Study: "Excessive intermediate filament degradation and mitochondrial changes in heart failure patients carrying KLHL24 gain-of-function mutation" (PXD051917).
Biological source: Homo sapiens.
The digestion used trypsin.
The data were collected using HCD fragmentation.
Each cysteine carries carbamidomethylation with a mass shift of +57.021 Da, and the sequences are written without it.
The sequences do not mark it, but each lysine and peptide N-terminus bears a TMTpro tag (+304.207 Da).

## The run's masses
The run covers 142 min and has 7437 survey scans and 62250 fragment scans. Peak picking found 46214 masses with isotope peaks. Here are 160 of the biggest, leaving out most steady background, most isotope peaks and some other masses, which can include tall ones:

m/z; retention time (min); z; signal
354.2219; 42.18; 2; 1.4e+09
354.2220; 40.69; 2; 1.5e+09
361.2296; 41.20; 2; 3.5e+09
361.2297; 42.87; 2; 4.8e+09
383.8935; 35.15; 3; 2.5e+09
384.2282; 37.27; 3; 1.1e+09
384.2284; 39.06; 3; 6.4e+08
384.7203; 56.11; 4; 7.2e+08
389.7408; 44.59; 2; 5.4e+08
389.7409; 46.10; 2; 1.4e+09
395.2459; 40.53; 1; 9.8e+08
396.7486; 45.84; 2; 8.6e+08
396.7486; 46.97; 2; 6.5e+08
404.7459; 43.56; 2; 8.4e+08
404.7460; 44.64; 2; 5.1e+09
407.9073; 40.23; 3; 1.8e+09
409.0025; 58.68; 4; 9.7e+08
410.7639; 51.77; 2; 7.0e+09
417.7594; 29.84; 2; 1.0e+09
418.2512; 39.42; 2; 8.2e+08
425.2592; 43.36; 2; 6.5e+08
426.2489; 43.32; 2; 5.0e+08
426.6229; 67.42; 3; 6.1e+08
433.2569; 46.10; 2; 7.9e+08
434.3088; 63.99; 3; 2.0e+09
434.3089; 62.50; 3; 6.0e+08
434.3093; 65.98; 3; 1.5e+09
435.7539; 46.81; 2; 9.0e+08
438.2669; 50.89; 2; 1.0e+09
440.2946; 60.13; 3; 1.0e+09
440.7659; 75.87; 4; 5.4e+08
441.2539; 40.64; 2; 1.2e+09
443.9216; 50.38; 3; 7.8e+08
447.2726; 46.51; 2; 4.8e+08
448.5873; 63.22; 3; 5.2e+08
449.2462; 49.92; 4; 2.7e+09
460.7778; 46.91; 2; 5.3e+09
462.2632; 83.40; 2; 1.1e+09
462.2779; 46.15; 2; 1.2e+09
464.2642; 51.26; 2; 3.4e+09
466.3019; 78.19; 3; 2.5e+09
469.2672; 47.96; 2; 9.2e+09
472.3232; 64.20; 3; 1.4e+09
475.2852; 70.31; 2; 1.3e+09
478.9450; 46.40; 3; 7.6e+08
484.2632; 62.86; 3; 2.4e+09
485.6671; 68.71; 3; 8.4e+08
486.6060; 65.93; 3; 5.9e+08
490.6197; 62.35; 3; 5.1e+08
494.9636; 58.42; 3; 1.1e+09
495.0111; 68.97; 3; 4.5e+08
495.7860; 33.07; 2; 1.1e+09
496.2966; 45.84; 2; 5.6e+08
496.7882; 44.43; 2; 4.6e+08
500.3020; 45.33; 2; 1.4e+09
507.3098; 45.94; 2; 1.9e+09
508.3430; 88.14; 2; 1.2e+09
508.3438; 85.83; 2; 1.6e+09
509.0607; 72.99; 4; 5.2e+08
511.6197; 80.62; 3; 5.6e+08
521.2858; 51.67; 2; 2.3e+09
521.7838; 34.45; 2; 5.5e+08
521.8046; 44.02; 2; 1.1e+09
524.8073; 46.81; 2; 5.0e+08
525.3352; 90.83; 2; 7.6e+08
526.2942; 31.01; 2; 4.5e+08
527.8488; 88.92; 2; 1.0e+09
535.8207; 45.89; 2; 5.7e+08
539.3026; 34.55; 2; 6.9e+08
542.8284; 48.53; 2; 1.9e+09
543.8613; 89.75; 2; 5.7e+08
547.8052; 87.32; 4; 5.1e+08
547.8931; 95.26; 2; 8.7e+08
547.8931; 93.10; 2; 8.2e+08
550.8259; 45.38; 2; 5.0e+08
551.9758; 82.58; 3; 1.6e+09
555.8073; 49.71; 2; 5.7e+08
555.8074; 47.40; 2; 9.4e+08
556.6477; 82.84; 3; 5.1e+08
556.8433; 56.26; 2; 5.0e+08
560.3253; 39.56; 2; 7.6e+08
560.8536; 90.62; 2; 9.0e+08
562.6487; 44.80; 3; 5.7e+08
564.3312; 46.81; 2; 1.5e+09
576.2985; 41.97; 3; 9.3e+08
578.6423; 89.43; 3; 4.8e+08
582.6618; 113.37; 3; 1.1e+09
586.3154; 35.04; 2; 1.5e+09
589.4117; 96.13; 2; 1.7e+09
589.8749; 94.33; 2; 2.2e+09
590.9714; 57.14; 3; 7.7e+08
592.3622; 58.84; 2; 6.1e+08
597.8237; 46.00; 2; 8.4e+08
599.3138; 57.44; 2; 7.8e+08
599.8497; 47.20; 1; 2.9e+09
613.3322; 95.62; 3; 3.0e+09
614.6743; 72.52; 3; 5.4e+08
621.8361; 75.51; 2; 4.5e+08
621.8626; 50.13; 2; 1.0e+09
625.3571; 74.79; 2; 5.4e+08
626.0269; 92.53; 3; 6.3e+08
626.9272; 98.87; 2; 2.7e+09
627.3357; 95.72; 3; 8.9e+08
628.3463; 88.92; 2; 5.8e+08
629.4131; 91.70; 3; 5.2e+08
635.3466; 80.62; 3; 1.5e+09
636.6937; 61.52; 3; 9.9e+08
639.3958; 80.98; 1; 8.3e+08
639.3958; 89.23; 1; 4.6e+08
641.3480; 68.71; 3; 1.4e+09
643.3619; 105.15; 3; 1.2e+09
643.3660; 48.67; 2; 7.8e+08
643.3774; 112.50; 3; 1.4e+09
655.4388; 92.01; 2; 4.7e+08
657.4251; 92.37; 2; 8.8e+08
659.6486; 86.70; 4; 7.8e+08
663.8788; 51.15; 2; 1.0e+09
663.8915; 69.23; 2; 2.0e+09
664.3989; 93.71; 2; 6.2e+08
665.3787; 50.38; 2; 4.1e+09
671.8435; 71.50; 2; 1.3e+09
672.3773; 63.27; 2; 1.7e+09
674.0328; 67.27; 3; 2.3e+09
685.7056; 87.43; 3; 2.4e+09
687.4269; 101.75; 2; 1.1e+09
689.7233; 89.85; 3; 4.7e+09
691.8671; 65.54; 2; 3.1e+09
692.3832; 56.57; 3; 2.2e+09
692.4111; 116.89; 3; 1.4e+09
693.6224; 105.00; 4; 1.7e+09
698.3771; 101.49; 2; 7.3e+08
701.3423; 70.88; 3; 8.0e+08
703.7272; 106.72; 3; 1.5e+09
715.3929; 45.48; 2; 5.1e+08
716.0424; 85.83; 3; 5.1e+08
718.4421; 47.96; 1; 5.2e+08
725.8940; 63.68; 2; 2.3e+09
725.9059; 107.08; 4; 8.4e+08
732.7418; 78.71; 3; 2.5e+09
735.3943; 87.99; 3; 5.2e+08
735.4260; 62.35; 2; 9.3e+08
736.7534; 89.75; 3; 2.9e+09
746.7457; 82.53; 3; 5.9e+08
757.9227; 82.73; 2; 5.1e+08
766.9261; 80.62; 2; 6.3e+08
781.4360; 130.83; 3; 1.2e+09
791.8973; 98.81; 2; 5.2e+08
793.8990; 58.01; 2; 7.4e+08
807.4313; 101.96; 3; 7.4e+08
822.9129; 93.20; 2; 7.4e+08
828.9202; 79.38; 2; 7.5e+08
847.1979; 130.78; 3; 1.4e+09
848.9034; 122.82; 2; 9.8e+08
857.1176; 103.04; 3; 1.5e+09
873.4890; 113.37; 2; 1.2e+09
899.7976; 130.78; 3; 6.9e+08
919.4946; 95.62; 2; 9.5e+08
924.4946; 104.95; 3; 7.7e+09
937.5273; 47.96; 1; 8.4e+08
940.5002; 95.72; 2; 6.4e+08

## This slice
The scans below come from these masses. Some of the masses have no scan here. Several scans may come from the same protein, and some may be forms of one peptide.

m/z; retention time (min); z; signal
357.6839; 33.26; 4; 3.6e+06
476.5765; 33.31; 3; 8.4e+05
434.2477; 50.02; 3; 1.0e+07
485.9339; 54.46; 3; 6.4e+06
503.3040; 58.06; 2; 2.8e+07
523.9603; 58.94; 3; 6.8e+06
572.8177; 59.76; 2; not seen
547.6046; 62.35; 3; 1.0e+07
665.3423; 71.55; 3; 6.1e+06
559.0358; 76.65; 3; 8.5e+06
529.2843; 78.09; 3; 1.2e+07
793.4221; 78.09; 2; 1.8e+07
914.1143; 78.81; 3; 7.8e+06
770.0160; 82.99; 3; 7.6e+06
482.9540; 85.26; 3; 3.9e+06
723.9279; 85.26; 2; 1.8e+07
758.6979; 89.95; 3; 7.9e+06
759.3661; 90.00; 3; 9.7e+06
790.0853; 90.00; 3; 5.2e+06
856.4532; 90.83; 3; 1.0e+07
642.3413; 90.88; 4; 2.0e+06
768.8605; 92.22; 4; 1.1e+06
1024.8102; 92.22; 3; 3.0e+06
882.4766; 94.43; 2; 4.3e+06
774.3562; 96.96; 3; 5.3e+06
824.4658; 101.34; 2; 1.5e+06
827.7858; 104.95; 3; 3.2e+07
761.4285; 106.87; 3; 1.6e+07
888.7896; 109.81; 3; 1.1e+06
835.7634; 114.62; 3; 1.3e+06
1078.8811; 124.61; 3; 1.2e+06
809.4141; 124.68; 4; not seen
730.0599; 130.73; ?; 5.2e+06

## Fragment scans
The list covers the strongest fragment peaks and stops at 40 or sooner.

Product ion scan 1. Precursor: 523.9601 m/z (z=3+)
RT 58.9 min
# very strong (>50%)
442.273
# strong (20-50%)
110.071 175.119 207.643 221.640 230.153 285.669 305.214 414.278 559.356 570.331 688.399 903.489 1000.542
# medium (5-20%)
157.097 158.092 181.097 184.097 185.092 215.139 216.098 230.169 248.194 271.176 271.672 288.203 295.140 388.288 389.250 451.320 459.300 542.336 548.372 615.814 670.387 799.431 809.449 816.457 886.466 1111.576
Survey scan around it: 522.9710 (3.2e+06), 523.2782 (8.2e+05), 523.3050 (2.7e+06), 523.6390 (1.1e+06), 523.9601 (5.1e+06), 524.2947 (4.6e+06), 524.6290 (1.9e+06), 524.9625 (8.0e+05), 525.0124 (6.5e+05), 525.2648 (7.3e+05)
Ions assigned: 175.119 = y1, 288.203 = y2, 389.250 = y3, 559.356 = y5, 688.399 = y6, 816.457 = y7, 903.489 = y8, 1000.542 = y9, 442.273 = b1, 221.640 = b1++, 570.331 = b2, 285.669 = b2++, 158.092 = y1-NH3, 271.176 = y2-NH3, 670.387 = y6-H2O, 799.431 = y7-NH3, 886.466 = y8-NH3, 1111.576 = y10-NH3, 414.278 = a1, 542.336 = a2, 157.097 = internal PS-CO, 185.092 = internal PS, 215.139 = internal LT, 216.098 = internal SQ, 110.071 = immonium H, 305.214 = cleaved tag
Shortlist:
* HQPSQEGLTLR, 99%

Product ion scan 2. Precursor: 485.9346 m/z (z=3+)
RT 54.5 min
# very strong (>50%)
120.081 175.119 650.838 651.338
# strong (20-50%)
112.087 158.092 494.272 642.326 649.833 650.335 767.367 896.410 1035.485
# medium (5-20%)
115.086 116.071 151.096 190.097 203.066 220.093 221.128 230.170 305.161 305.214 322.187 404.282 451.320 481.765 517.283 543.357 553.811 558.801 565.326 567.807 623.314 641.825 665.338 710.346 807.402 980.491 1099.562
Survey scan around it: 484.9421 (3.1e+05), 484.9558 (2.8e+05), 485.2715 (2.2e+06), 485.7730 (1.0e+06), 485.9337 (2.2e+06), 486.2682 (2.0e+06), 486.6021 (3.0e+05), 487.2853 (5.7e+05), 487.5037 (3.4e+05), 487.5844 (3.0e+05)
Ions assigned: 175.119 = y1, 322.187 = y2, 494.272 = y4, 623.314 = y5, 710.346 = y6, 767.367 = y7, 896.410 = y8, 404.282 = b1, 481.765 = b6++, 517.283 = b7++, 567.807 = b8++, 158.092 = y1-NH3, 305.161 = y2-NH3, 1035.485 = y9-NH3, 543.357 = b2-NH3, 558.801 = b8-H2O++, 112.087 = immonium R-NH3, 120.081 = immonium F, 305.214 = cleaved tag
Shortlist:
* VREGSEATFR, 99%

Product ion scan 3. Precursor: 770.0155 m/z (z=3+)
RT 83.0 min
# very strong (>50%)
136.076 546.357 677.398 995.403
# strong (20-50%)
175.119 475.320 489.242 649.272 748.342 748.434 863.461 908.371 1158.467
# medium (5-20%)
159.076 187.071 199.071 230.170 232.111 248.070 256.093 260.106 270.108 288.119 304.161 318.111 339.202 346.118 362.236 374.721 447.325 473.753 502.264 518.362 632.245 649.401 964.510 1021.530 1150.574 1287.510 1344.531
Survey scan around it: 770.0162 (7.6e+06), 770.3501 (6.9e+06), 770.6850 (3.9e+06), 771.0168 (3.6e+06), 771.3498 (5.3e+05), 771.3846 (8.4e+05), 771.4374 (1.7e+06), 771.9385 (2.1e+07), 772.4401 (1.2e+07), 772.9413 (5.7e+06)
Ions assigned: 175.119 = y1, 304.161 = y2, 489.242 = y4, 649.272 = y5, 748.342 = y6, 908.371 = y7, 995.403 = y8, 1158.467 = y9, 1287.510 = y10, 1344.531 = y11, 362.236 = b1, 475.320 = b2, 546.357 = b3, 677.398 = b4, 748.434 = b5, 863.461 = b6, 964.510 = b7, 1021.530 = b8, 1150.574 = b9, 632.245 = y5-NH3, 447.325 = a2, 518.362 = a3, 649.401 = a4, 159.076 = internal TG, 187.071 = internal AD, 232.111 = internal CV-CO, 248.070 = internal SC, 260.106 = internal CV, 270.108 = internal ADT-H2O, 288.119 = internal ADT, 318.111 = internal MAD, 346.118 = internal CGQ, 136.076 = immonium Y
Shortlist:
* GLAMADTGEYSCVCGQER, 99%

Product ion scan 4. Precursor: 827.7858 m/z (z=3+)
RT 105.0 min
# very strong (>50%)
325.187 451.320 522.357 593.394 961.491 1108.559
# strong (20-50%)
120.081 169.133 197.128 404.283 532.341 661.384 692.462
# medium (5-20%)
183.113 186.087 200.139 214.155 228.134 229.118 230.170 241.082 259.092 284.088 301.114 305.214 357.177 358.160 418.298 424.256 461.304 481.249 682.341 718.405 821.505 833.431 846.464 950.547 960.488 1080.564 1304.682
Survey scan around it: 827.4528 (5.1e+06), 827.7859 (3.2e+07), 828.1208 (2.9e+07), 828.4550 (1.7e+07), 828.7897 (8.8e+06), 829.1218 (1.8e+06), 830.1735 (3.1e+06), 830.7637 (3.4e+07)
Ions assigned: 451.320 = y1, 522.357 = y2, 593.394 = y3, 692.462 = y4, 821.505 = y5, 950.547 = y6, 404.283 = b1, 461.304 = b2, 532.341 = b3, 661.384 = b4, 718.405 = b5, 846.464 = b6, 961.491 = b7, 1108.559 = b8, 1304.682 = b10, 1080.564 = a8, 169.133 = internal PV-CO, 186.087 = internal GQ, 197.128 = internal PV, 200.139 = internal VQ-CO, 228.134 = internal VQ, 229.118 = internal VE, 241.082 = internal EE-H2O, 259.092 = internal EE, 301.114 = internal GQD, 325.187 = internal PVQ, 357.177 = internal QVE, 358.160 = internal VEE, 424.256 = internal PVQV, 682.341 = internal PVQVEE, 120.081 = immonium F, 305.214 = cleaved tag
Shortlist:
* VGAEGQDFPVQVEEVAAK, 99%

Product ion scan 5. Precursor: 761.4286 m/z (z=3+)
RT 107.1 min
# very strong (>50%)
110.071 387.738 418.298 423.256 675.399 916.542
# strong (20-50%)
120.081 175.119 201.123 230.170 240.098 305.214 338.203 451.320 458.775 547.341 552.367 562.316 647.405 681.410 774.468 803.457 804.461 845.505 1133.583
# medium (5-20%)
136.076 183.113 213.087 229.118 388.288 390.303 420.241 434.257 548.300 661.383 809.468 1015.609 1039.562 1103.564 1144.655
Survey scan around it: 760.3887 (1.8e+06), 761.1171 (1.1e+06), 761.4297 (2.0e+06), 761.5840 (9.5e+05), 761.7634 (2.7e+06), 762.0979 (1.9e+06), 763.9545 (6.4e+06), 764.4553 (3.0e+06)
Ions assigned: 451.320 = y1, 552.367 = y2, 681.410 = y3, 809.468 = y4, 1039.562 = y6, 434.257 = b1, 562.316 = b2, 675.399 = b3, 774.468 = b4, 845.505 = b5, 916.542 = b6, 1015.609 = b7, 1144.655 = b8, 647.405 = a3, 305.214 = cleaved tag
Shortlist:
* EQLVAAVEVTEQETK, 99%

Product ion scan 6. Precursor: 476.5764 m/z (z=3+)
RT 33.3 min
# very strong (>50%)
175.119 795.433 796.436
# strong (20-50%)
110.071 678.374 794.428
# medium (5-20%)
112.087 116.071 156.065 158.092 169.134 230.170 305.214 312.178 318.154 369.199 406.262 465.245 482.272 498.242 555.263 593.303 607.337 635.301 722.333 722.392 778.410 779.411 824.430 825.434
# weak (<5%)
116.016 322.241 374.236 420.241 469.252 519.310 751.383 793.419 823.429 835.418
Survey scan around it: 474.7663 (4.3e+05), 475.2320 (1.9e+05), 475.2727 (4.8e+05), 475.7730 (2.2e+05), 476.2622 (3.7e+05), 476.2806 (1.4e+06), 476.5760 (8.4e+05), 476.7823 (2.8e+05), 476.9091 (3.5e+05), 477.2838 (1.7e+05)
Ions assigned: 175.119 = y1, 312.178 = y2, 369.199 = y3, 498.242 = y4, 635.301 = y5, 318.154 = y5++, 722.333 = y6, 835.418 = y7, 465.245 = b1, 593.303 = b2, 793.419 = b4, 158.092 = y1-NH3, 110.071 = immonium H, 112.087 = immonium R-NH3, 305.214 = cleaved tag
Shortlist:
* CQLSHEGHR, 99%

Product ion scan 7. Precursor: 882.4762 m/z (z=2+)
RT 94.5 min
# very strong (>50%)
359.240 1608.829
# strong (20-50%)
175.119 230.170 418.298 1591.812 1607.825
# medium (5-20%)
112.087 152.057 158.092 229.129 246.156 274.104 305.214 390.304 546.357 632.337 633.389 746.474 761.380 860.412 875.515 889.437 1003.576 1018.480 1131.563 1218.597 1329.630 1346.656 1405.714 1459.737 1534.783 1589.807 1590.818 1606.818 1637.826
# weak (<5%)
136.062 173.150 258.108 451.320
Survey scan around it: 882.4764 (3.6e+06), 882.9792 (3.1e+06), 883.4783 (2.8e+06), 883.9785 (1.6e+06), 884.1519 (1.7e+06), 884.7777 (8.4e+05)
Ions assigned: 175.119 = y1, 246.156 = y2, 359.240 = y3, 632.337 = y6, 761.380 = y7, 889.437 = y8, 1018.480 = y9, 1131.563 = y10, 1218.597 = y11, 1346.656 = y12, 418.298 = b1, 546.357 = b2, 633.389 = b3, 746.474 = b4, 875.515 = b5, 1003.576 = b6, 1405.714 = b10, 158.092 = y1-NH3, 229.129 = y2-NH3, 1329.630 = y12-NH3, 390.304 = a1, 258.108 = internal EQ, 274.104 = internal TGD, 112.087 = immonium R-NH3, 305.214 = cleaved tag
Shortlist:
* LQSLEQETGDIAR, 99%

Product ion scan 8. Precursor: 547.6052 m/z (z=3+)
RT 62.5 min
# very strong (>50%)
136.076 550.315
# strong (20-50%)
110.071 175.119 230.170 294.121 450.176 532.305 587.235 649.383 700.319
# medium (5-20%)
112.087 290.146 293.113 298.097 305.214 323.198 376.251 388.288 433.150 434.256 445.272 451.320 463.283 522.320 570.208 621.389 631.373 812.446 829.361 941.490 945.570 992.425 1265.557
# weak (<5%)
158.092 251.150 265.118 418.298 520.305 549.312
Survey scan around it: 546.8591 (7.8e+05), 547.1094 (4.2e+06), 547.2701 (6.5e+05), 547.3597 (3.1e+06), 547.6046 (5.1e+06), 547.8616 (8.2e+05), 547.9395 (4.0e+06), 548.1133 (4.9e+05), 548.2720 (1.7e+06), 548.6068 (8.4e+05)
Ions assigned: 175.119 = y1, 290.146 = y2, 450.176 = y3, 587.235 = y4, 294.121 = y4++, 700.319 = y5, 829.361 = y6, 992.425 = y7, 1265.557 = y10, 376.251 = b1, 463.283 = b2, 550.315 = b3, 649.383 = b4, 812.446 = b5, 941.490 = b6, 158.092 = y1-NH3, 433.150 = y3-NH3, 570.208 = y4-NH3, 445.272 = b2-H2O, 532.305 = b3-H2O, 631.373 = b4-H2O, 522.320 = a3, 621.389 = a4, 251.150 = internal IH, 265.118 = internal YE-CO, 293.113 = internal YE, 298.097 = internal HC, 110.071 = immonium H, 112.087 = immonium R-NH3, 136.076 = immonium Y, 305.214 = cleaved tag
Shortlist:
* ASSVYEIHCDR, 99%

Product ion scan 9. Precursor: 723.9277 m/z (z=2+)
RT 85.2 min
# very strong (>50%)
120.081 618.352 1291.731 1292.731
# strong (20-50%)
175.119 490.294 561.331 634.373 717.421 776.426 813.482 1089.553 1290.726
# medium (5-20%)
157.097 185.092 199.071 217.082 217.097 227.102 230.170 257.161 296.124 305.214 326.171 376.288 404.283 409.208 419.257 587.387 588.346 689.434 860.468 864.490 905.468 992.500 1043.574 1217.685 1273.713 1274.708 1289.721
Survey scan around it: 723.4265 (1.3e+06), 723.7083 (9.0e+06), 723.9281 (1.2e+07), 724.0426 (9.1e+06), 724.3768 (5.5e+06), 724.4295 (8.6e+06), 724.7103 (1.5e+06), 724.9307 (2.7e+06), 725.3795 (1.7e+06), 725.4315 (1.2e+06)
Ions assigned: 175.119 = y1, 587.387 = y5, 813.482 = y7, 1043.574 = y9, 404.283 = b1, 634.373 = b3, 860.468 = b5, 257.161 = y2-NH3, 376.288 = a1, 326.171 = internal PEV, 305.214 = cleaved tag
Shortlist:
* VTEPEVTIVR, 90%
Apparently also in the isolation window: NAAGVFSEPSESTGAITAR [z=3] - 490.294 = b2, 561.331 = b3, 588.346 = y6, 618.352 = b4, 717.421 = b5, 776.426 = y8, 864.490 = b6, 905.468 = y9, 992.500 = y10, 1089.553 = y11

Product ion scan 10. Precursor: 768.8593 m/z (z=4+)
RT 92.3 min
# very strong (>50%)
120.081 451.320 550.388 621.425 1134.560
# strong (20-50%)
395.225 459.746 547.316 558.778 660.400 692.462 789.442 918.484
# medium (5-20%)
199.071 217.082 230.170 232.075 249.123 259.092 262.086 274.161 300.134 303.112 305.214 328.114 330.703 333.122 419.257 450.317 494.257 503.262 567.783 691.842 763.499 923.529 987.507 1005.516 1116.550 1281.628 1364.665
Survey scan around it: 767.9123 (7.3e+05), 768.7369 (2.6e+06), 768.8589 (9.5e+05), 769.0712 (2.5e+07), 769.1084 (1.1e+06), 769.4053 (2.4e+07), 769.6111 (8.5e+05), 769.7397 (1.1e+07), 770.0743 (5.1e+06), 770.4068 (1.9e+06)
Ions assigned: 305.214 = cleaved tag
Shortlist:
* CELQIHGLSVADTGEYSCVCGQER, 60%
Apparently also in the isolation window: NQLEESEFTCAAAVK [z=3] - 451.320 = y1, 547.316 = b2, 550.388 = y2, 621.425 = y3, 660.400 = b3, 692.462 = y4, 763.499 = y5, 789.442 = b4, 918.484 = b5, 923.529 = y6, 1005.516 = b6, 1134.560 = b7, 1281.628 = b8

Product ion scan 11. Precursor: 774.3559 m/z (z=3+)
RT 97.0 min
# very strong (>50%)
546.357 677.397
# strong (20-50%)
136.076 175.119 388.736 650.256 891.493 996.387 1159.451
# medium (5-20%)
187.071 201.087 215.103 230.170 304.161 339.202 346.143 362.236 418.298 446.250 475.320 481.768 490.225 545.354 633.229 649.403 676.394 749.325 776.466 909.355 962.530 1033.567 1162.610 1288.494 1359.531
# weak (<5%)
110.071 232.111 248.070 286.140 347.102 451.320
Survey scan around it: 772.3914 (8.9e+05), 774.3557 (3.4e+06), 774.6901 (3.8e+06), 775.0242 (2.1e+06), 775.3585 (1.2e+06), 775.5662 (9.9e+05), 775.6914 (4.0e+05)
Ions assigned: 175.119 = y1, 304.161 = y2, 490.225 = y4, 650.256 = y5, 749.325 = y6, 909.355 = y7, 996.387 = y8, 1159.451 = y9, 1288.494 = y10, 1359.531 = y11, 362.236 = b1, 475.320 = b2, 546.357 = b3, 677.397 = b4, 776.466 = b5, 891.493 = b6, 962.530 = b7, 1033.567 = b8, 1162.610 = b9, 633.229 = y5-NH3, 649.403 = a4, 187.071 = internal DA, 201.087 = internal AE, 215.103 = internal VD, 248.070 = internal SC, 286.140 = internal VDA, 346.143 = internal MVD, 347.102 = internal CGE, 136.076 = immonium Y
Shortlist:
* GLAMVDAAEYSCVCGEER, 99%

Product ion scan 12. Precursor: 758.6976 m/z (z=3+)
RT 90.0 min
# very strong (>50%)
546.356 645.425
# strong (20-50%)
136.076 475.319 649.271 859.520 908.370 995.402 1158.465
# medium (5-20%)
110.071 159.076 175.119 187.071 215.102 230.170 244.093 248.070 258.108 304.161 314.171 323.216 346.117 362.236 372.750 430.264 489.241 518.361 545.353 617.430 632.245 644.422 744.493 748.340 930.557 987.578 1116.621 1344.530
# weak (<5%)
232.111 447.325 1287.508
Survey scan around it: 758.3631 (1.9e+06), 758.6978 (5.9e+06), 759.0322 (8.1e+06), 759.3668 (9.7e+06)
Ions assigned: 175.119 = y1, 304.161 = y2, 489.241 = y4, 649.271 = y5, 748.340 = y6, 908.370 = y7, 995.402 = y8, 1158.465 = y9, 1287.508 = y10, 1344.530 = y11, 362.236 = b1, 475.319 = b2, 546.356 = b3, 645.425 = b4, 744.493 = b5, 859.520 = b6, 930.557 = b7, 987.578 = b8, 1116.621 = b9, 632.245 = y5-NH3, 447.325 = a2, 518.361 = a3, 617.430 = a4, 159.076 = internal DA-CO, 187.071 = internal DA, 215.102 = internal VD, 244.093 = internal DAG, 248.070 = internal SC, 258.108 = internal QE, 314.171 = internal VVD, 346.117 = internal CGQ, 136.076 = immonium Y
Shortlist:
* GLAVVDAGEYSCVCGQER, 99%

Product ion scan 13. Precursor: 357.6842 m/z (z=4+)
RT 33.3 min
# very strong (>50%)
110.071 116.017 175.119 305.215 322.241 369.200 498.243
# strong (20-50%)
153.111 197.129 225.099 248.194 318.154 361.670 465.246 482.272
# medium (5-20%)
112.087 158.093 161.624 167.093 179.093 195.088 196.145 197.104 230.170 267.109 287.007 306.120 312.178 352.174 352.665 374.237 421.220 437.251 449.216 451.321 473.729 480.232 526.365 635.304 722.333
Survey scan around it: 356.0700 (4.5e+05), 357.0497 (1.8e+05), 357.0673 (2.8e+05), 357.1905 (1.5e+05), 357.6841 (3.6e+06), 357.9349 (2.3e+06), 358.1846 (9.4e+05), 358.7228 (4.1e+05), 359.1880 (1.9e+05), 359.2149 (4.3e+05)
Same neutral mass as scan 6, in a different charge state and at about the same time. The peaks in common include scan 6's b1, y1, y2, y3, y4, y5, y5++ and y6.
Ions assigned: 175.119 = y1, 312.178 = y2, 369.200 = y3, 498.243 = y4, 635.304 = y5, 318.154 = y5++, 722.333 = y6, 361.670 = y6++, 465.246 = b1, 158.093 = y1-NH3, 352.174 = y3-NH3, 480.232 = y4-H2O, 352.665 = y6-H2O++, 473.729 = y8-NH3++, 437.251 = a1, 167.093 = internal GH-CO, 195.088 = internal GH, 197.104 = internal SH-CO, 225.099 = internal SH, 267.109 = internal HE, 110.071 = immonium H, 112.087 = immonium R-NH3, 305.215 = cleaved tag
Shortlist:
* CQLSHEGHR, 99%

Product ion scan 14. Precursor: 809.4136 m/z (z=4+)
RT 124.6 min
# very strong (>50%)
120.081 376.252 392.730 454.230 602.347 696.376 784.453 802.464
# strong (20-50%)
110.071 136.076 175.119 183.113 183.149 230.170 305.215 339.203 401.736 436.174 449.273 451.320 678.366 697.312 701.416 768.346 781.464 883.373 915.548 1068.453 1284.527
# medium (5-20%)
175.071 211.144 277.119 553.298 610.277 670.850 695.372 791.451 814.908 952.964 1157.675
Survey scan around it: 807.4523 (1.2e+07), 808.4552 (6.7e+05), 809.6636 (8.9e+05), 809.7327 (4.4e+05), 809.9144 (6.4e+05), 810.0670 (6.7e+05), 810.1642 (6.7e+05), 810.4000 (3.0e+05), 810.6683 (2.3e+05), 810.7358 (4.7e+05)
Ions assigned: 175.119 = y1, 610.277 = y4, 697.312 = y5, 768.346 = y6, 883.373 = y7, 1068.453 = y9, 1284.527 = y11, 376.252 = b1, 602.347 = b3, 701.416 = b4, 802.464 = b5, 915.548 = b6, 1157.675 = b8, 784.453 = b5-H2O, 183.149 = internal PL-CO, 211.144 = internal PL, 339.203 = internal PLQ, 454.230 = internal PLQD, 553.298 = internal PLQDV, 120.081 = immonium F, 305.215 = cleaved tag
Shortlist:
* APEVTILEPLQDVQLSEGQDASFQCR, 99%

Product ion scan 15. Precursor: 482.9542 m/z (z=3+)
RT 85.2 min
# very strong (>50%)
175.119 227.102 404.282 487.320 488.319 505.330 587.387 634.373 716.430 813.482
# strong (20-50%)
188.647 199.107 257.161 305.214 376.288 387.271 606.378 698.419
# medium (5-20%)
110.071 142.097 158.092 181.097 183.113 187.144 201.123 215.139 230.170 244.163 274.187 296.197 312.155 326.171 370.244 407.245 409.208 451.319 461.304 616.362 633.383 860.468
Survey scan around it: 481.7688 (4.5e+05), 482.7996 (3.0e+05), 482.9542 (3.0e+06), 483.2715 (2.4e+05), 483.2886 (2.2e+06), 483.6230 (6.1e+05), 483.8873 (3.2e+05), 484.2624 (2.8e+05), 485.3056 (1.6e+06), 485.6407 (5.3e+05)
The same neutral mass as scan 9, in a different charge state and at about the same time. Shared peaks include scan 9's b1, b3, b5, y1, y5 and y7.
Ions assigned: 175.119 = y1, 274.187 = y2, 387.271 = y3, 488.319 = y4, 587.387 = y5, 716.430 = y6, 813.482 = y7, 407.245 = y7++, 404.282 = b1, 505.330 = b2, 634.373 = b3, 860.468 = b5, 158.092 = y1-NH3, 257.161 = y2-NH3, 370.244 = y3-NH3, 698.419 = y6-H2O, 487.320 = b2-H2O, 616.362 = b3-H2O, 376.288 = a1, 606.378 = a3, 183.113 = internal VT-H2O, 187.144 = internal TI-CO, 199.107 = internal EP-CO, 201.123 = internal VT, 215.139 = internal TI, 227.102 = internal EP, 326.171 = internal PEV, 305.214 = cleaved tag
Shortlist:
* VTEPEVTIVR, 99%

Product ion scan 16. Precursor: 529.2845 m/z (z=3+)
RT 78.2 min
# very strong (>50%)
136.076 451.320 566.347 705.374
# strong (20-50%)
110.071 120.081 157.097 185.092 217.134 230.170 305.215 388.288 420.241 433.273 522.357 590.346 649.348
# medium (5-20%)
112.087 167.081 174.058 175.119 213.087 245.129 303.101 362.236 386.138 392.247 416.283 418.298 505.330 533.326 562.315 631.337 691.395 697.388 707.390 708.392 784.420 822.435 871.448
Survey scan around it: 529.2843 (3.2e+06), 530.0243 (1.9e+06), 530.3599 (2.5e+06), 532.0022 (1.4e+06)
Ions assigned: 451.320 = y1, 566.347 = y2, 697.388 = y3, 784.420 = y4, 420.241 = b1, 533.326 = b2, 590.346 = b3, 705.374 = b4, 871.448 = b6-H2O, 392.247 = a1, 505.330 = a2, 305.215 = cleaved tag
Shortlist:
* DLGDPSMDK, 99%

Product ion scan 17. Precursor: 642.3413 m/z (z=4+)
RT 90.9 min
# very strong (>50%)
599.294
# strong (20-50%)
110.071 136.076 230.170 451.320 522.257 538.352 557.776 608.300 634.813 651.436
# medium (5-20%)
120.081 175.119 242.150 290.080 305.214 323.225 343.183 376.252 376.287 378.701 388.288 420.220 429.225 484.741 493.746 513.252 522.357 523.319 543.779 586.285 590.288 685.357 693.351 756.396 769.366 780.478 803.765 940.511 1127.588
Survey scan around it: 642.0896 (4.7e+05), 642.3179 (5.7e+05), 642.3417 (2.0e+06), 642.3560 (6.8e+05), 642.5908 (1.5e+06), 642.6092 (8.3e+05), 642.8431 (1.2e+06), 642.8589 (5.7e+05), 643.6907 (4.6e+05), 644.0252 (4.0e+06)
Ions assigned: 451.320 = y1, 538.352 = y2, 651.436 = y3, 780.478 = y4, 940.511 = y5, 685.357 = b3, 343.183 = b3++, 756.396 = b4, 378.701 = b4++, 429.225 = b5++, 493.746 = b6++, 522.257 = b7++, 557.776 = b8++, 608.300 = b9++, 693.351 = b11++, 420.220 = b5-H2O++, 484.741 = b6-H2O++, 513.252 = b7-H2O++, 599.294 = b9-H2O++, 634.813 = b10-H2O++, 242.150 = internal LQ, 290.080 = internal CE, 110.071 = immonium H, 305.214 = cleaved tag
Shortlist:
* NHEATEGATAVLQCELSK, 99%

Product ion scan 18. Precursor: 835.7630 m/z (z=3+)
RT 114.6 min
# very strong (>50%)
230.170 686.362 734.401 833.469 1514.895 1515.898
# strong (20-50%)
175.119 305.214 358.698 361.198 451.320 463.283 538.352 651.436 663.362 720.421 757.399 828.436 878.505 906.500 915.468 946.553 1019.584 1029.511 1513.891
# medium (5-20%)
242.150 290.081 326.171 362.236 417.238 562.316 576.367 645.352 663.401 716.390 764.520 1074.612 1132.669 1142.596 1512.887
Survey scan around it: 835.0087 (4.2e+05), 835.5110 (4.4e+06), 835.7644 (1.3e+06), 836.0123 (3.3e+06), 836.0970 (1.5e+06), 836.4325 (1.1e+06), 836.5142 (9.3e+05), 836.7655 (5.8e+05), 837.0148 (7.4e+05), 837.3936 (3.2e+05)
Ions assigned: 175.119 = y1, 361.198 = y2, 686.362 = y5, 757.399 = y6, 828.436 = y7, 915.468 = y8, 1029.511 = y9, 1142.596 = y10, 562.316 = b3, 663.362 = b4, 734.401 = b5, 833.469 = b6, 946.553 = b7, 1074.612 = b8, 645.352 = b4-H2O, 716.390 = b5-H2O, 463.283 = a2, 242.150 = internal LQ, 290.081 = internal CE, 326.171 = internal PVE, 305.214 = cleaved tag
Shortlist:
* EGATAVLQCELNSAAPVEWR, 99%
Apparently also in the isolation window: GTLSGWILSK [z=2] - 451.320 = y1, 538.352 = y2, 576.367 = b3, 651.436 = y3, 663.401 = b4, 720.421 = b5, 764.520 = y4, 906.500 = b6, 1019.584 = b7, 1132.669 = b8

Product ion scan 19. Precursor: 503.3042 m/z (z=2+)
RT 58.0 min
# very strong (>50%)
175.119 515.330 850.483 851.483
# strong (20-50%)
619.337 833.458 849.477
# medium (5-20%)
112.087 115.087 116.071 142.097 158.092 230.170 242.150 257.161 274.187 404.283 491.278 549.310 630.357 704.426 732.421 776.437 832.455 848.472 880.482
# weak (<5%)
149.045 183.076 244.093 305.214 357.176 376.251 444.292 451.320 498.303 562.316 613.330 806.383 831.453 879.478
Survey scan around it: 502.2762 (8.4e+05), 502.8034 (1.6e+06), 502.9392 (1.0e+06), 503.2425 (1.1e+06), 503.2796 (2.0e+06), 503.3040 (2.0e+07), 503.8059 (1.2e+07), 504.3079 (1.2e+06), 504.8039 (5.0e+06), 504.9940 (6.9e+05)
Ions assigned: 175.119 = y1, 274.187 = y2, 444.292 = y4, 515.330 = y5, 630.357 = y6, 376.251 = b1, 491.278 = b2, 562.316 = b3, 619.337 = b4, 732.421 = b5, 158.092 = y1-NH3, 257.161 = y2-NH3, 498.303 = y5-NH3, 613.330 = y6-NH3, 704.426 = a5, 242.150 = internal AGI, 244.093 = internal DAG, 357.176 = internal DAGI, 112.087 = immonium R-NH3, 305.214 = cleaved tag
Shortlist:
* ADAGIVR, 99%

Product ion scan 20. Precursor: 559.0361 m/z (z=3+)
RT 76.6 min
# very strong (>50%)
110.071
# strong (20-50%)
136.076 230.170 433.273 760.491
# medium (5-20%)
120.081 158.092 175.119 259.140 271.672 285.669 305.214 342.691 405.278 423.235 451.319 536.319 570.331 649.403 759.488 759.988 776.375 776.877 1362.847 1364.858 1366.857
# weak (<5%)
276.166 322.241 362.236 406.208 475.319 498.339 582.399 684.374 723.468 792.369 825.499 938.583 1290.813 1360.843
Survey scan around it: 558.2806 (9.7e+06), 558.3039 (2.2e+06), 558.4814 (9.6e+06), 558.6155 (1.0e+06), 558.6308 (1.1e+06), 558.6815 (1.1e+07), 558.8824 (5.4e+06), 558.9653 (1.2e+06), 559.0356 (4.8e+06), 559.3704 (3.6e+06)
Ions assigned: 451.319 = y1, 825.499 = y5, 938.583 = y6, 305.214 = cleaved tag
Shortlist:
* KLSSSLK, 90%
Apparently also in the isolation window: QHNPPSDRDAEHYDTAILFTR [z=5] - 175.119 = y1, 276.166 = y2, 423.235 = y3, 536.319 = y4, 570.331 = b2, 649.403 = y5, 684.374 = b3

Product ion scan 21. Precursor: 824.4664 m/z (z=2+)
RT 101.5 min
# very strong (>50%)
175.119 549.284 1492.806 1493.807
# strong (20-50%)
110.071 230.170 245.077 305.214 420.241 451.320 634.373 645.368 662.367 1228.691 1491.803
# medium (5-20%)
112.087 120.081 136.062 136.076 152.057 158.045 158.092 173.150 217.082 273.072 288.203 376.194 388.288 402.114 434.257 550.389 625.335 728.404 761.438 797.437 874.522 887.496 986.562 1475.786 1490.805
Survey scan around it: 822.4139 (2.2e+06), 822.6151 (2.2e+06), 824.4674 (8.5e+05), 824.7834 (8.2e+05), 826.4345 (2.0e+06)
Ions assigned: 175.119 = y1, 288.203 = y2, 645.368 = y7, 887.496 = y9, 986.562 = y10, 1228.691 = y12, 420.241 = b1, 662.367 = b3, 761.438 = b4, 874.522 = b5, 158.092 = y1-NH3, 634.373 = a3, 112.087 = immonium R-NH3, 305.214 = cleaved tag
Shortlist:
* DLEVLEGGAATLR, 95%

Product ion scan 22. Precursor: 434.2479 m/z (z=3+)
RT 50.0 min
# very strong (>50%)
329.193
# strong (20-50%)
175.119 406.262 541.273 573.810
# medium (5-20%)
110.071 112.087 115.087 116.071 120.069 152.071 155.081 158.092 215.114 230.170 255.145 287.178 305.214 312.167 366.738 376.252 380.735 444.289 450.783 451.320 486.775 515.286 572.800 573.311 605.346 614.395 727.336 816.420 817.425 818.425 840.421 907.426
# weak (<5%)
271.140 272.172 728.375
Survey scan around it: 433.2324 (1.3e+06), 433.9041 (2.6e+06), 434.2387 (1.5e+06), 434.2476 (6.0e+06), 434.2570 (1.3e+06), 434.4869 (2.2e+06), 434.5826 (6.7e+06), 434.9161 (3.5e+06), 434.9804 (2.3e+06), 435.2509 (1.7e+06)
Ions assigned: 175.119 = y1, 272.172 = y2, 329.193 = y3, 541.273 = y5, 271.140 = y5++, 727.336 = y7, 840.421 = y8, 380.735 = b4++, 486.775 = b6++, 515.286 = b7++, 158.092 = y1-NH3, 255.145 = y2-NH3, 312.167 = y3-NH3, 614.395 = b3-NH3, 155.081 = internal GP, 112.087 = immonium R-NH3, 305.214 = cleaved tag
Shortlist:
* RLGEPDGPR, 99%

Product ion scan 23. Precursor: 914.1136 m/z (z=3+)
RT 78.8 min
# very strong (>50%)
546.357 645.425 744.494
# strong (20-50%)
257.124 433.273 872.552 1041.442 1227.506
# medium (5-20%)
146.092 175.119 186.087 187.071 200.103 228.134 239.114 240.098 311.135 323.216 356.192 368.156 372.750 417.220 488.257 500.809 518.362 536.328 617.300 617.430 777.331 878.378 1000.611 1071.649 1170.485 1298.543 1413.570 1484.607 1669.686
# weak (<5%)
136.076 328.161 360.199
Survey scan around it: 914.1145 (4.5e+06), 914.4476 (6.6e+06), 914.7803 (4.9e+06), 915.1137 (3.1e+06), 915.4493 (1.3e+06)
Ions assigned: 175.119 = y1, 360.199 = y3, 417.220 = y4, 488.257 = y5, 617.300 = y6, 777.331 = y7, 878.378 = y8, 1041.442 = y9, 1170.485 = y10, 1227.506 = y11, 1298.543 = y12, 1413.570 = y13, 1484.607 = y14, 1669.686 = y16, 433.273 = b1, 546.357 = b2, 645.425 = b3, 744.494 = b4, 872.552 = b5, 1000.611 = b6, 1071.649 = b7, 518.362 = a2, 617.430 = a3, 186.087 = internal GQ, 187.071 = internal AD, 200.103 = internal QA, 228.134 = internal VQ, 257.124 = internal QQ, 328.161 = internal QQA, 356.192 = internal VQQ, 136.076 = immonium Y
Shortlist:
* QLVVQQAGQADAGEYTCEAGGQR, 99%

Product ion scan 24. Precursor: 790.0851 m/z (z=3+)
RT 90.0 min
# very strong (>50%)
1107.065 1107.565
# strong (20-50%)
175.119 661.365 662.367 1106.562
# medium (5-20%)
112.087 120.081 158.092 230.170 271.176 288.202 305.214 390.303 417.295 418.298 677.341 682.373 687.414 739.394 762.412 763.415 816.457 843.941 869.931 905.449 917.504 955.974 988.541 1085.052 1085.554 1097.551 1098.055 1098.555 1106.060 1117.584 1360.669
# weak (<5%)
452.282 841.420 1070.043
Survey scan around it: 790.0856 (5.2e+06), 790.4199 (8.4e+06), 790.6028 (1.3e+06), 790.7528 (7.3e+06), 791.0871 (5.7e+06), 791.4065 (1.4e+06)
Ions assigned: 175.119 = y1, 288.202 = y2, 687.414 = y7, 816.457 = y8, 917.504 = y9, 988.541 = y10, 1117.584 = y11, 1360.669 = y13, 843.941 = y16++, 452.282 = b1, 682.373 = b3, 739.394 = b4, 841.420 = b12++, 869.931 = b13++, 905.449 = b14++, 955.974 = b15++, 158.092 = y1-NH3, 271.176 = y2-NH3, 112.087 = immonium R-NH3, 120.081 = immonium F, 305.214 = cleaved tag
Shortlist:
* FTEGLRNEEATEGATAVLR, 99%

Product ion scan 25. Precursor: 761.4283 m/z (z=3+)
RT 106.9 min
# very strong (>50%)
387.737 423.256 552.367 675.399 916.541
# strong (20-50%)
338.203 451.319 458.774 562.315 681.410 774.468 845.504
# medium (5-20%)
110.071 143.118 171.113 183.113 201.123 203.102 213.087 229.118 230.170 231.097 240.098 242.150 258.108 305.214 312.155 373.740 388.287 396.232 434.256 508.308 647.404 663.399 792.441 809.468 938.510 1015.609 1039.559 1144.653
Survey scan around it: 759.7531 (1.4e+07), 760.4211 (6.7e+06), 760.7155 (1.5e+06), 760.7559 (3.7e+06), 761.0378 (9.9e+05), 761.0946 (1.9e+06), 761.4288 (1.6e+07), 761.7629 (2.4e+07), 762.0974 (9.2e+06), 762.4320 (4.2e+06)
Same precursor as scan 5 and at about the same time. Recurring here: scan 5's b6, b7, b8, y1, y2, y3, y4 and y6.
Ions assigned: 451.319 = y1, 552.367 = y2, 681.410 = y3, 809.468 = y4, 938.510 = y5, 1039.559 = y6, 434.256 = b1, 562.315 = b2, 675.399 = b3, 774.468 = b4, 845.504 = b5, 916.541 = b6, 1015.609 = b7, 1144.653 = b8, 663.399 = y3-H2O, 792.441 = y4-NH3, 396.232 = y4-H2O++, 647.404 = a3, 143.118 = internal VA-CO, 171.113 = internal VA, 183.113 = internal VT-H2O, 201.123 = internal VT, 203.102 = internal TE-CO, 213.087 = internal TE-H2O, 229.118 = internal VE, 231.097 = internal TE, 240.098 = internal EQ-H2O, 242.150 = internal QL, 258.108 = internal EQ, 305.214 = cleaved tag
Shortlist:
* EQLVAAVEVTEQETK, 99%

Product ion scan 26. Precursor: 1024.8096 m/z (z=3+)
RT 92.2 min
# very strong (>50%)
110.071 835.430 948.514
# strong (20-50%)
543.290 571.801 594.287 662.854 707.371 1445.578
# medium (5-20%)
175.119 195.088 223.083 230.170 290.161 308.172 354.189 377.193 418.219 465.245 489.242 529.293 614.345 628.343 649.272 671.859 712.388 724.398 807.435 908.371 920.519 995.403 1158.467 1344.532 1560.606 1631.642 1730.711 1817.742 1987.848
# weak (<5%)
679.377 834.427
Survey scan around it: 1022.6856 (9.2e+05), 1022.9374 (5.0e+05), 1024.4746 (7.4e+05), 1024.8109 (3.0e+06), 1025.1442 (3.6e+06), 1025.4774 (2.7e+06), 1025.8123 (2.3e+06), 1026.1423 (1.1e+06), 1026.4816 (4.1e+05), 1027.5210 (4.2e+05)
Ions assigned: 175.119 = y1, 489.242 = y4, 649.272 = y5, 908.371 = y7, 995.403 = y8, 1158.467 = y9, 1344.532 = y11, 1445.578 = y12, 1560.606 = y13, 1631.642 = y14, 1730.711 = y15, 1817.742 = y16, 1987.848 = y18, 465.245 = b1, 594.287 = b2, 707.371 = b3, 835.430 = b4, 948.514 = b5, 543.290 = b6++, 571.801 = b7++, 628.343 = b8++, 671.859 = b9++, 662.854 = b9-H2O++, 712.388 = b10-H2O++, 679.377 = a3, 807.435 = a4, 920.519 = a5, 195.088 = internal HG, 308.172 = internal IHG, 110.071 = immonium H
Shortlist:
* CELQIHGLSVADTGEYSCVCGQER, 99%

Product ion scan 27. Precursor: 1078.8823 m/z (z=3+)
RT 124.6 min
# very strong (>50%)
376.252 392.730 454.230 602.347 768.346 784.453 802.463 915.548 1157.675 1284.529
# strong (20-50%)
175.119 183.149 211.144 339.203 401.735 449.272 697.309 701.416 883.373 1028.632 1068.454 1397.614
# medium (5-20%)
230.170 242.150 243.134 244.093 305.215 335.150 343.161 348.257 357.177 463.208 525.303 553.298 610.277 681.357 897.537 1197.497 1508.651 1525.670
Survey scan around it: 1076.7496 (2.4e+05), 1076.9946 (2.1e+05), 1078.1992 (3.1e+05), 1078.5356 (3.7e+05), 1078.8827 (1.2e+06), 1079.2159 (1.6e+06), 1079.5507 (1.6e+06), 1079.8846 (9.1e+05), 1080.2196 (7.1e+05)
The same neutral mass as scan 14, at another charge and at about the same time. The peaks in common include scan 14's b8, y1, y4, y5, y6, y7, y9 and y11.
Ions assigned: 175.119 = y1, 335.150 = y2, 463.208 = y3, 610.277 = y4, 697.309 = y5, 768.346 = y6, 883.373 = y7, 1068.454 = y9, 1197.497 = y10, 1284.529 = y11, 1397.614 = y12, 1525.670 = y13, 376.252 = b1, 602.347 = b3, 701.416 = b4, 802.463 = b5, 915.548 = b6, 1028.632 = b7, 1157.675 = b8, 1508.651 = y13-NH3, 784.453 = b5-H2O, 897.537 = b6-H2O, 348.257 = a1, 183.149 = internal PL-CO, 211.144 = internal PL, 242.150 = internal LQ, 243.134 = internal LE, 244.093 = internal QD, 339.203 = internal PLQ, 343.161 = internal QDV, 357.177 = internal LQD, 454.230 = internal PLQD, 553.298 = internal PLQDV, 681.357 = internal PLQDVQ, 305.215 = cleaved tag
Shortlist:
* APEVTILEPLQDVQLSEGQDASFQCR, 99%

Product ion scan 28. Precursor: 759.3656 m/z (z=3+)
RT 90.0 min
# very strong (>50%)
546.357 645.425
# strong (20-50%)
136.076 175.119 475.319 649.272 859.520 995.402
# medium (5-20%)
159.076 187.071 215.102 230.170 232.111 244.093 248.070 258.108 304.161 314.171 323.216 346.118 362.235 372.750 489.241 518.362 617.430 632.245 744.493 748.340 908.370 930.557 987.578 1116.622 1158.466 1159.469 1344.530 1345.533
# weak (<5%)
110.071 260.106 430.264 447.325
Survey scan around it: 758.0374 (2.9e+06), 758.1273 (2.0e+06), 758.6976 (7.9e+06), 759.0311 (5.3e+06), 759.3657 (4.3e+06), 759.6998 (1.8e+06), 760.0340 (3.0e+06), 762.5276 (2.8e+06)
Ions assigned: 175.119 = y1, 304.161 = y2, 489.241 = y4, 649.272 = y5, 748.340 = y6, 908.370 = y7, 995.402 = y8, 1158.466 = y9, 1344.530 = y11, 362.235 = b1, 475.319 = b2, 546.357 = b3, 645.425 = b4, 744.493 = b5, 859.520 = b6, 930.557 = b7, 987.578 = b8, 1116.622 = b9, 632.245 = y5-NH3, 447.325 = a2, 518.362 = a3, 617.430 = a4, 159.076 = internal DA-CO, 187.071 = internal DA, 215.102 = internal VD, 232.111 = internal CV-CO, 244.093 = internal DAG, 248.070 = internal SC, 258.108 = internal QE, 260.106 = internal CV, 314.171 = internal VVD, 346.118 = internal CGQ, 136.076 = immonium Y, 1159.469 = y9 M+1, 1345.533 = y11 M+1
Shortlist:
* GLAVVDAGEYSCVCGQER with an M+2 precursor, 99%

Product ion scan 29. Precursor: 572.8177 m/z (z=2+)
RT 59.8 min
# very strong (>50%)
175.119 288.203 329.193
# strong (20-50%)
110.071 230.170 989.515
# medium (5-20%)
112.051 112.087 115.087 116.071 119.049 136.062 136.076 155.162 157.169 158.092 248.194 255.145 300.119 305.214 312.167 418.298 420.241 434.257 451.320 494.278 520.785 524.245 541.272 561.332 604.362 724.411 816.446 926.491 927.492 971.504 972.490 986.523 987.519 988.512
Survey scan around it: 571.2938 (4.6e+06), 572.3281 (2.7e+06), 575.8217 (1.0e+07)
Against scan 22, the neutral mass is about 156.10 Da lighter. Recurring here: that scan's y1, y3 and y5.
Ions assigned: 175.119 = y1, 329.193 = y3, 541.272 = y5, 418.298 = b1, 604.362 = b3, 816.446 = b5, 158.092 = y1-NH3, 255.145 = y2-NH3, 312.167 = y3-NH3, 524.245 = y5-NH3, 112.087 = immonium R-NH3, 305.214 = cleaved tag
Shortlist:
* LGEPDGPR, 95%

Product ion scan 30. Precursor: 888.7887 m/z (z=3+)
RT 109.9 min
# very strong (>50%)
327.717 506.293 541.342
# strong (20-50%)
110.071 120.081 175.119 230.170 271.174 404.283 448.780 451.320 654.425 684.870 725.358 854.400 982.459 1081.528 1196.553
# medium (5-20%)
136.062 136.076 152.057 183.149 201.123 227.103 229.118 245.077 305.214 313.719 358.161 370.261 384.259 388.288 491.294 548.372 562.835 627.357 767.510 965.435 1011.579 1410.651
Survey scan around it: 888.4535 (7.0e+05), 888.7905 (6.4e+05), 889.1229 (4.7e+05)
Ions assigned: 175.119 = y1, 725.358 = y7, 854.400 = y8, 982.459 = y9, 1081.528 = y10, 1196.553 = y11, 1410.651 = y13, 404.283 = b1, 541.342 = b2, 271.174 = b2++, 654.425 = b3, 327.717 = b3++, 767.510 = b4, 384.259 = b4++, 448.780 = b5++, 1011.579 = b6, 506.293 = b6++, 562.835 = b7++, 627.357 = b8++, 684.870 = b9++, 965.435 = y9-NH3, 201.123 = internal DL-CO, 229.118 = internal DL, 245.077 = internal ED, 358.161 = internal IED, 110.071 = immonium H, 120.081 = immonium F, 305.214 = cleaved tag
Shortlist:
* VHIIEDLEDVDVQEGSSATFR with an M+1 precursor, 99%

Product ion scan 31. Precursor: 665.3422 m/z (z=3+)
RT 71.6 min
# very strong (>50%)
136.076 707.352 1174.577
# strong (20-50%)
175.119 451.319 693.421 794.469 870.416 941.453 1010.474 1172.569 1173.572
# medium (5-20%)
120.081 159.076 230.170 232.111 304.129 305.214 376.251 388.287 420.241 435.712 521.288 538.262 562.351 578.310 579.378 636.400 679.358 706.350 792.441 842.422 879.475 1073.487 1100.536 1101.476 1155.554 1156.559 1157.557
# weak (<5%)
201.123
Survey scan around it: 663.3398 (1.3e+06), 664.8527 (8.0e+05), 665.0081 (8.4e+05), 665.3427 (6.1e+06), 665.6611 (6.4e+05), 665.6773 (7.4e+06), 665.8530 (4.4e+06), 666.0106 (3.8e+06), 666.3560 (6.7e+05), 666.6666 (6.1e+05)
Ions assigned: 451.319 = y1, 579.378 = y2, 636.400 = y3, 693.421 = y4, 794.469 = y5, 420.241 = b1, 521.288 = b2, 578.310 = b3, 707.352 = b4, 870.416 = b5, 941.453 = b6, 1101.476 = b7, 562.351 = y2-NH3, 679.358 = a4, 842.422 = a5, 1073.487 = a7, 159.076 = internal TG, 201.123 = internal VT, 136.076 = immonium Y, 305.214 = cleaved tag
Shortlist:
* DTGEYACVTGGQK, 99%

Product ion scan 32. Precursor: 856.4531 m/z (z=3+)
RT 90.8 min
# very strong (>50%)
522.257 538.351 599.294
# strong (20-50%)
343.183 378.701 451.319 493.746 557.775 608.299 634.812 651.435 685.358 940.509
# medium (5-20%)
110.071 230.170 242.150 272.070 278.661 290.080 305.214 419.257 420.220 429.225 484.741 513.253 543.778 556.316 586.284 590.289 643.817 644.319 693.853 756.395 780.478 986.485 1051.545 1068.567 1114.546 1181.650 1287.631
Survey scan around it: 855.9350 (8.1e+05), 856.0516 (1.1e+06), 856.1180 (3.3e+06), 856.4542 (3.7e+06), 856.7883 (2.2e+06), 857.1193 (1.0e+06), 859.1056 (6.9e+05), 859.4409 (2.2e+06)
Ions assigned: 451.319 = y1, 538.351 = y2, 651.435 = y3, 780.478 = y4, 940.509 = y5, 1068.567 = y6, 1181.650 = y7, 419.257 = b1, 556.316 = b2, 278.661 = b2++, 685.358 = b3, 343.183 = b3++, 756.395 = b4, 378.701 = b4++, 429.225 = b5++, 986.485 = b6, 493.746 = b6++, 522.257 = b7++, 1114.546 = b8, 557.775 = b8++, 608.299 = b9++, 643.817 = b10++, 1051.545 = y6-NH3, 420.220 = b5-H2O++, 484.741 = b6-H2O++, 513.253 = b7-H2O++, 599.294 = b9-H2O++, 634.812 = b10-H2O++, 242.150 = internal LQ, 272.070 = internal CE-H2O, 290.080 = internal CE, 110.071 = immonium H, 305.214 = cleaved tag, 644.319 = b10++ M+1
Shortlist:
* NHEATEGATAVLQCELSK with an M+1 precursor, 99%

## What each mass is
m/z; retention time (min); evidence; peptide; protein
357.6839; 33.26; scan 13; CQLSHEGHR; OBSCN
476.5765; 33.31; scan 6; CQLSHEGHR; OBSCN
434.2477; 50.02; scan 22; RLGEPDGPR; OBSCN
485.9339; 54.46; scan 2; VREGSEATFR; OBSCN
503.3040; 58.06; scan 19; ADAGIVR; OBSCN
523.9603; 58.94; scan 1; HQPSQEGLTLR; OBSCN
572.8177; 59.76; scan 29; LGEPDGPR; OBSCN
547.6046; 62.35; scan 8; ASSVYEIHCDR; OBSCN
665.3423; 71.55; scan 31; DTGEYACVTGGQK; OBSCN
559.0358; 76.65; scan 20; KLSSSLK; OBSCN
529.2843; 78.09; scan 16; DLGDPSMDK; OBSCN
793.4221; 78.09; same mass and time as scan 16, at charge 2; DLGDPSMDK; OBSCN
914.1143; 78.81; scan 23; QLVVQQAGQADAGEYTCEAGGQR; OBSCN
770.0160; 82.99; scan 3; GLAMADTGEYSCVCGQER; OBSCN
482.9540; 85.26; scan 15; VTEPEVTIVR; OBSCN
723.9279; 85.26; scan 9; VTEPEVTIVR; OBSCN
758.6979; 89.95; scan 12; GLAVVDAGEYSCVCGQER; OBSCN
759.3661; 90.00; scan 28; GLAVVDAGEYSCVCGQER with an M+2 precursor; OBSCN
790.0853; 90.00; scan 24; FTEGLRNEEATEGATAVLR; OBSCN
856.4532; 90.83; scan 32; NHEATEGATAVLQCELSK with an M+1 precursor; a variant or close relative of OBSCN
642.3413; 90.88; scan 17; NHEATEGATAVLQCELSK; a variant or close relative of OBSCN
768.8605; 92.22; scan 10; CELQIHGLSVADTGEYSCVCGQER (uncertain); OBSCN, if the peptide is right
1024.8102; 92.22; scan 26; CELQIHGLSVADTGEYSCVCGQER; OBSCN
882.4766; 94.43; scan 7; LQSLEQETGDIAR; OBSCN
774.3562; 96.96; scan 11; GLAMVDAAEYSCVCGEER; OBSCN
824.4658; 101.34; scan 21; DLEVLEGGAATLR; OBSCN
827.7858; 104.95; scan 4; VGAEGQDFPVQVEEVAAK; OBSCN
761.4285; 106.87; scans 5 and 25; EQLVAAVEVTEQETK; a variant or close relative of OBSCN
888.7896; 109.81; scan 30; VHIIEDLEDVDVQEGSSATFR with an M+1 precursor; OBSCN
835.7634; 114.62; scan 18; EGATAVLQCELNSAAPVEWR; OBSCN
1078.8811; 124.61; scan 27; APEVTILEPLQDVQLSEGQDASFQCR; OBSCN
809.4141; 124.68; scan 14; APEVTILEPLQDVQLSEGQDASFQCR; OBSCN
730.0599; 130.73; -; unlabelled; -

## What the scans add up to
- Scans 1, 2, 3, 4, 5, 6, 7, 8, 9, 11, 12, 13, 14, 15, 16, 17, 18, 19, 20, 21, 22, 23, 24, 25, 26, 27, 28, 29, 30, 31 and 32: 25 peptides of Obscurin (OBSCN, Q5VST9) or of its close relatives. Scan 10 may belong here too.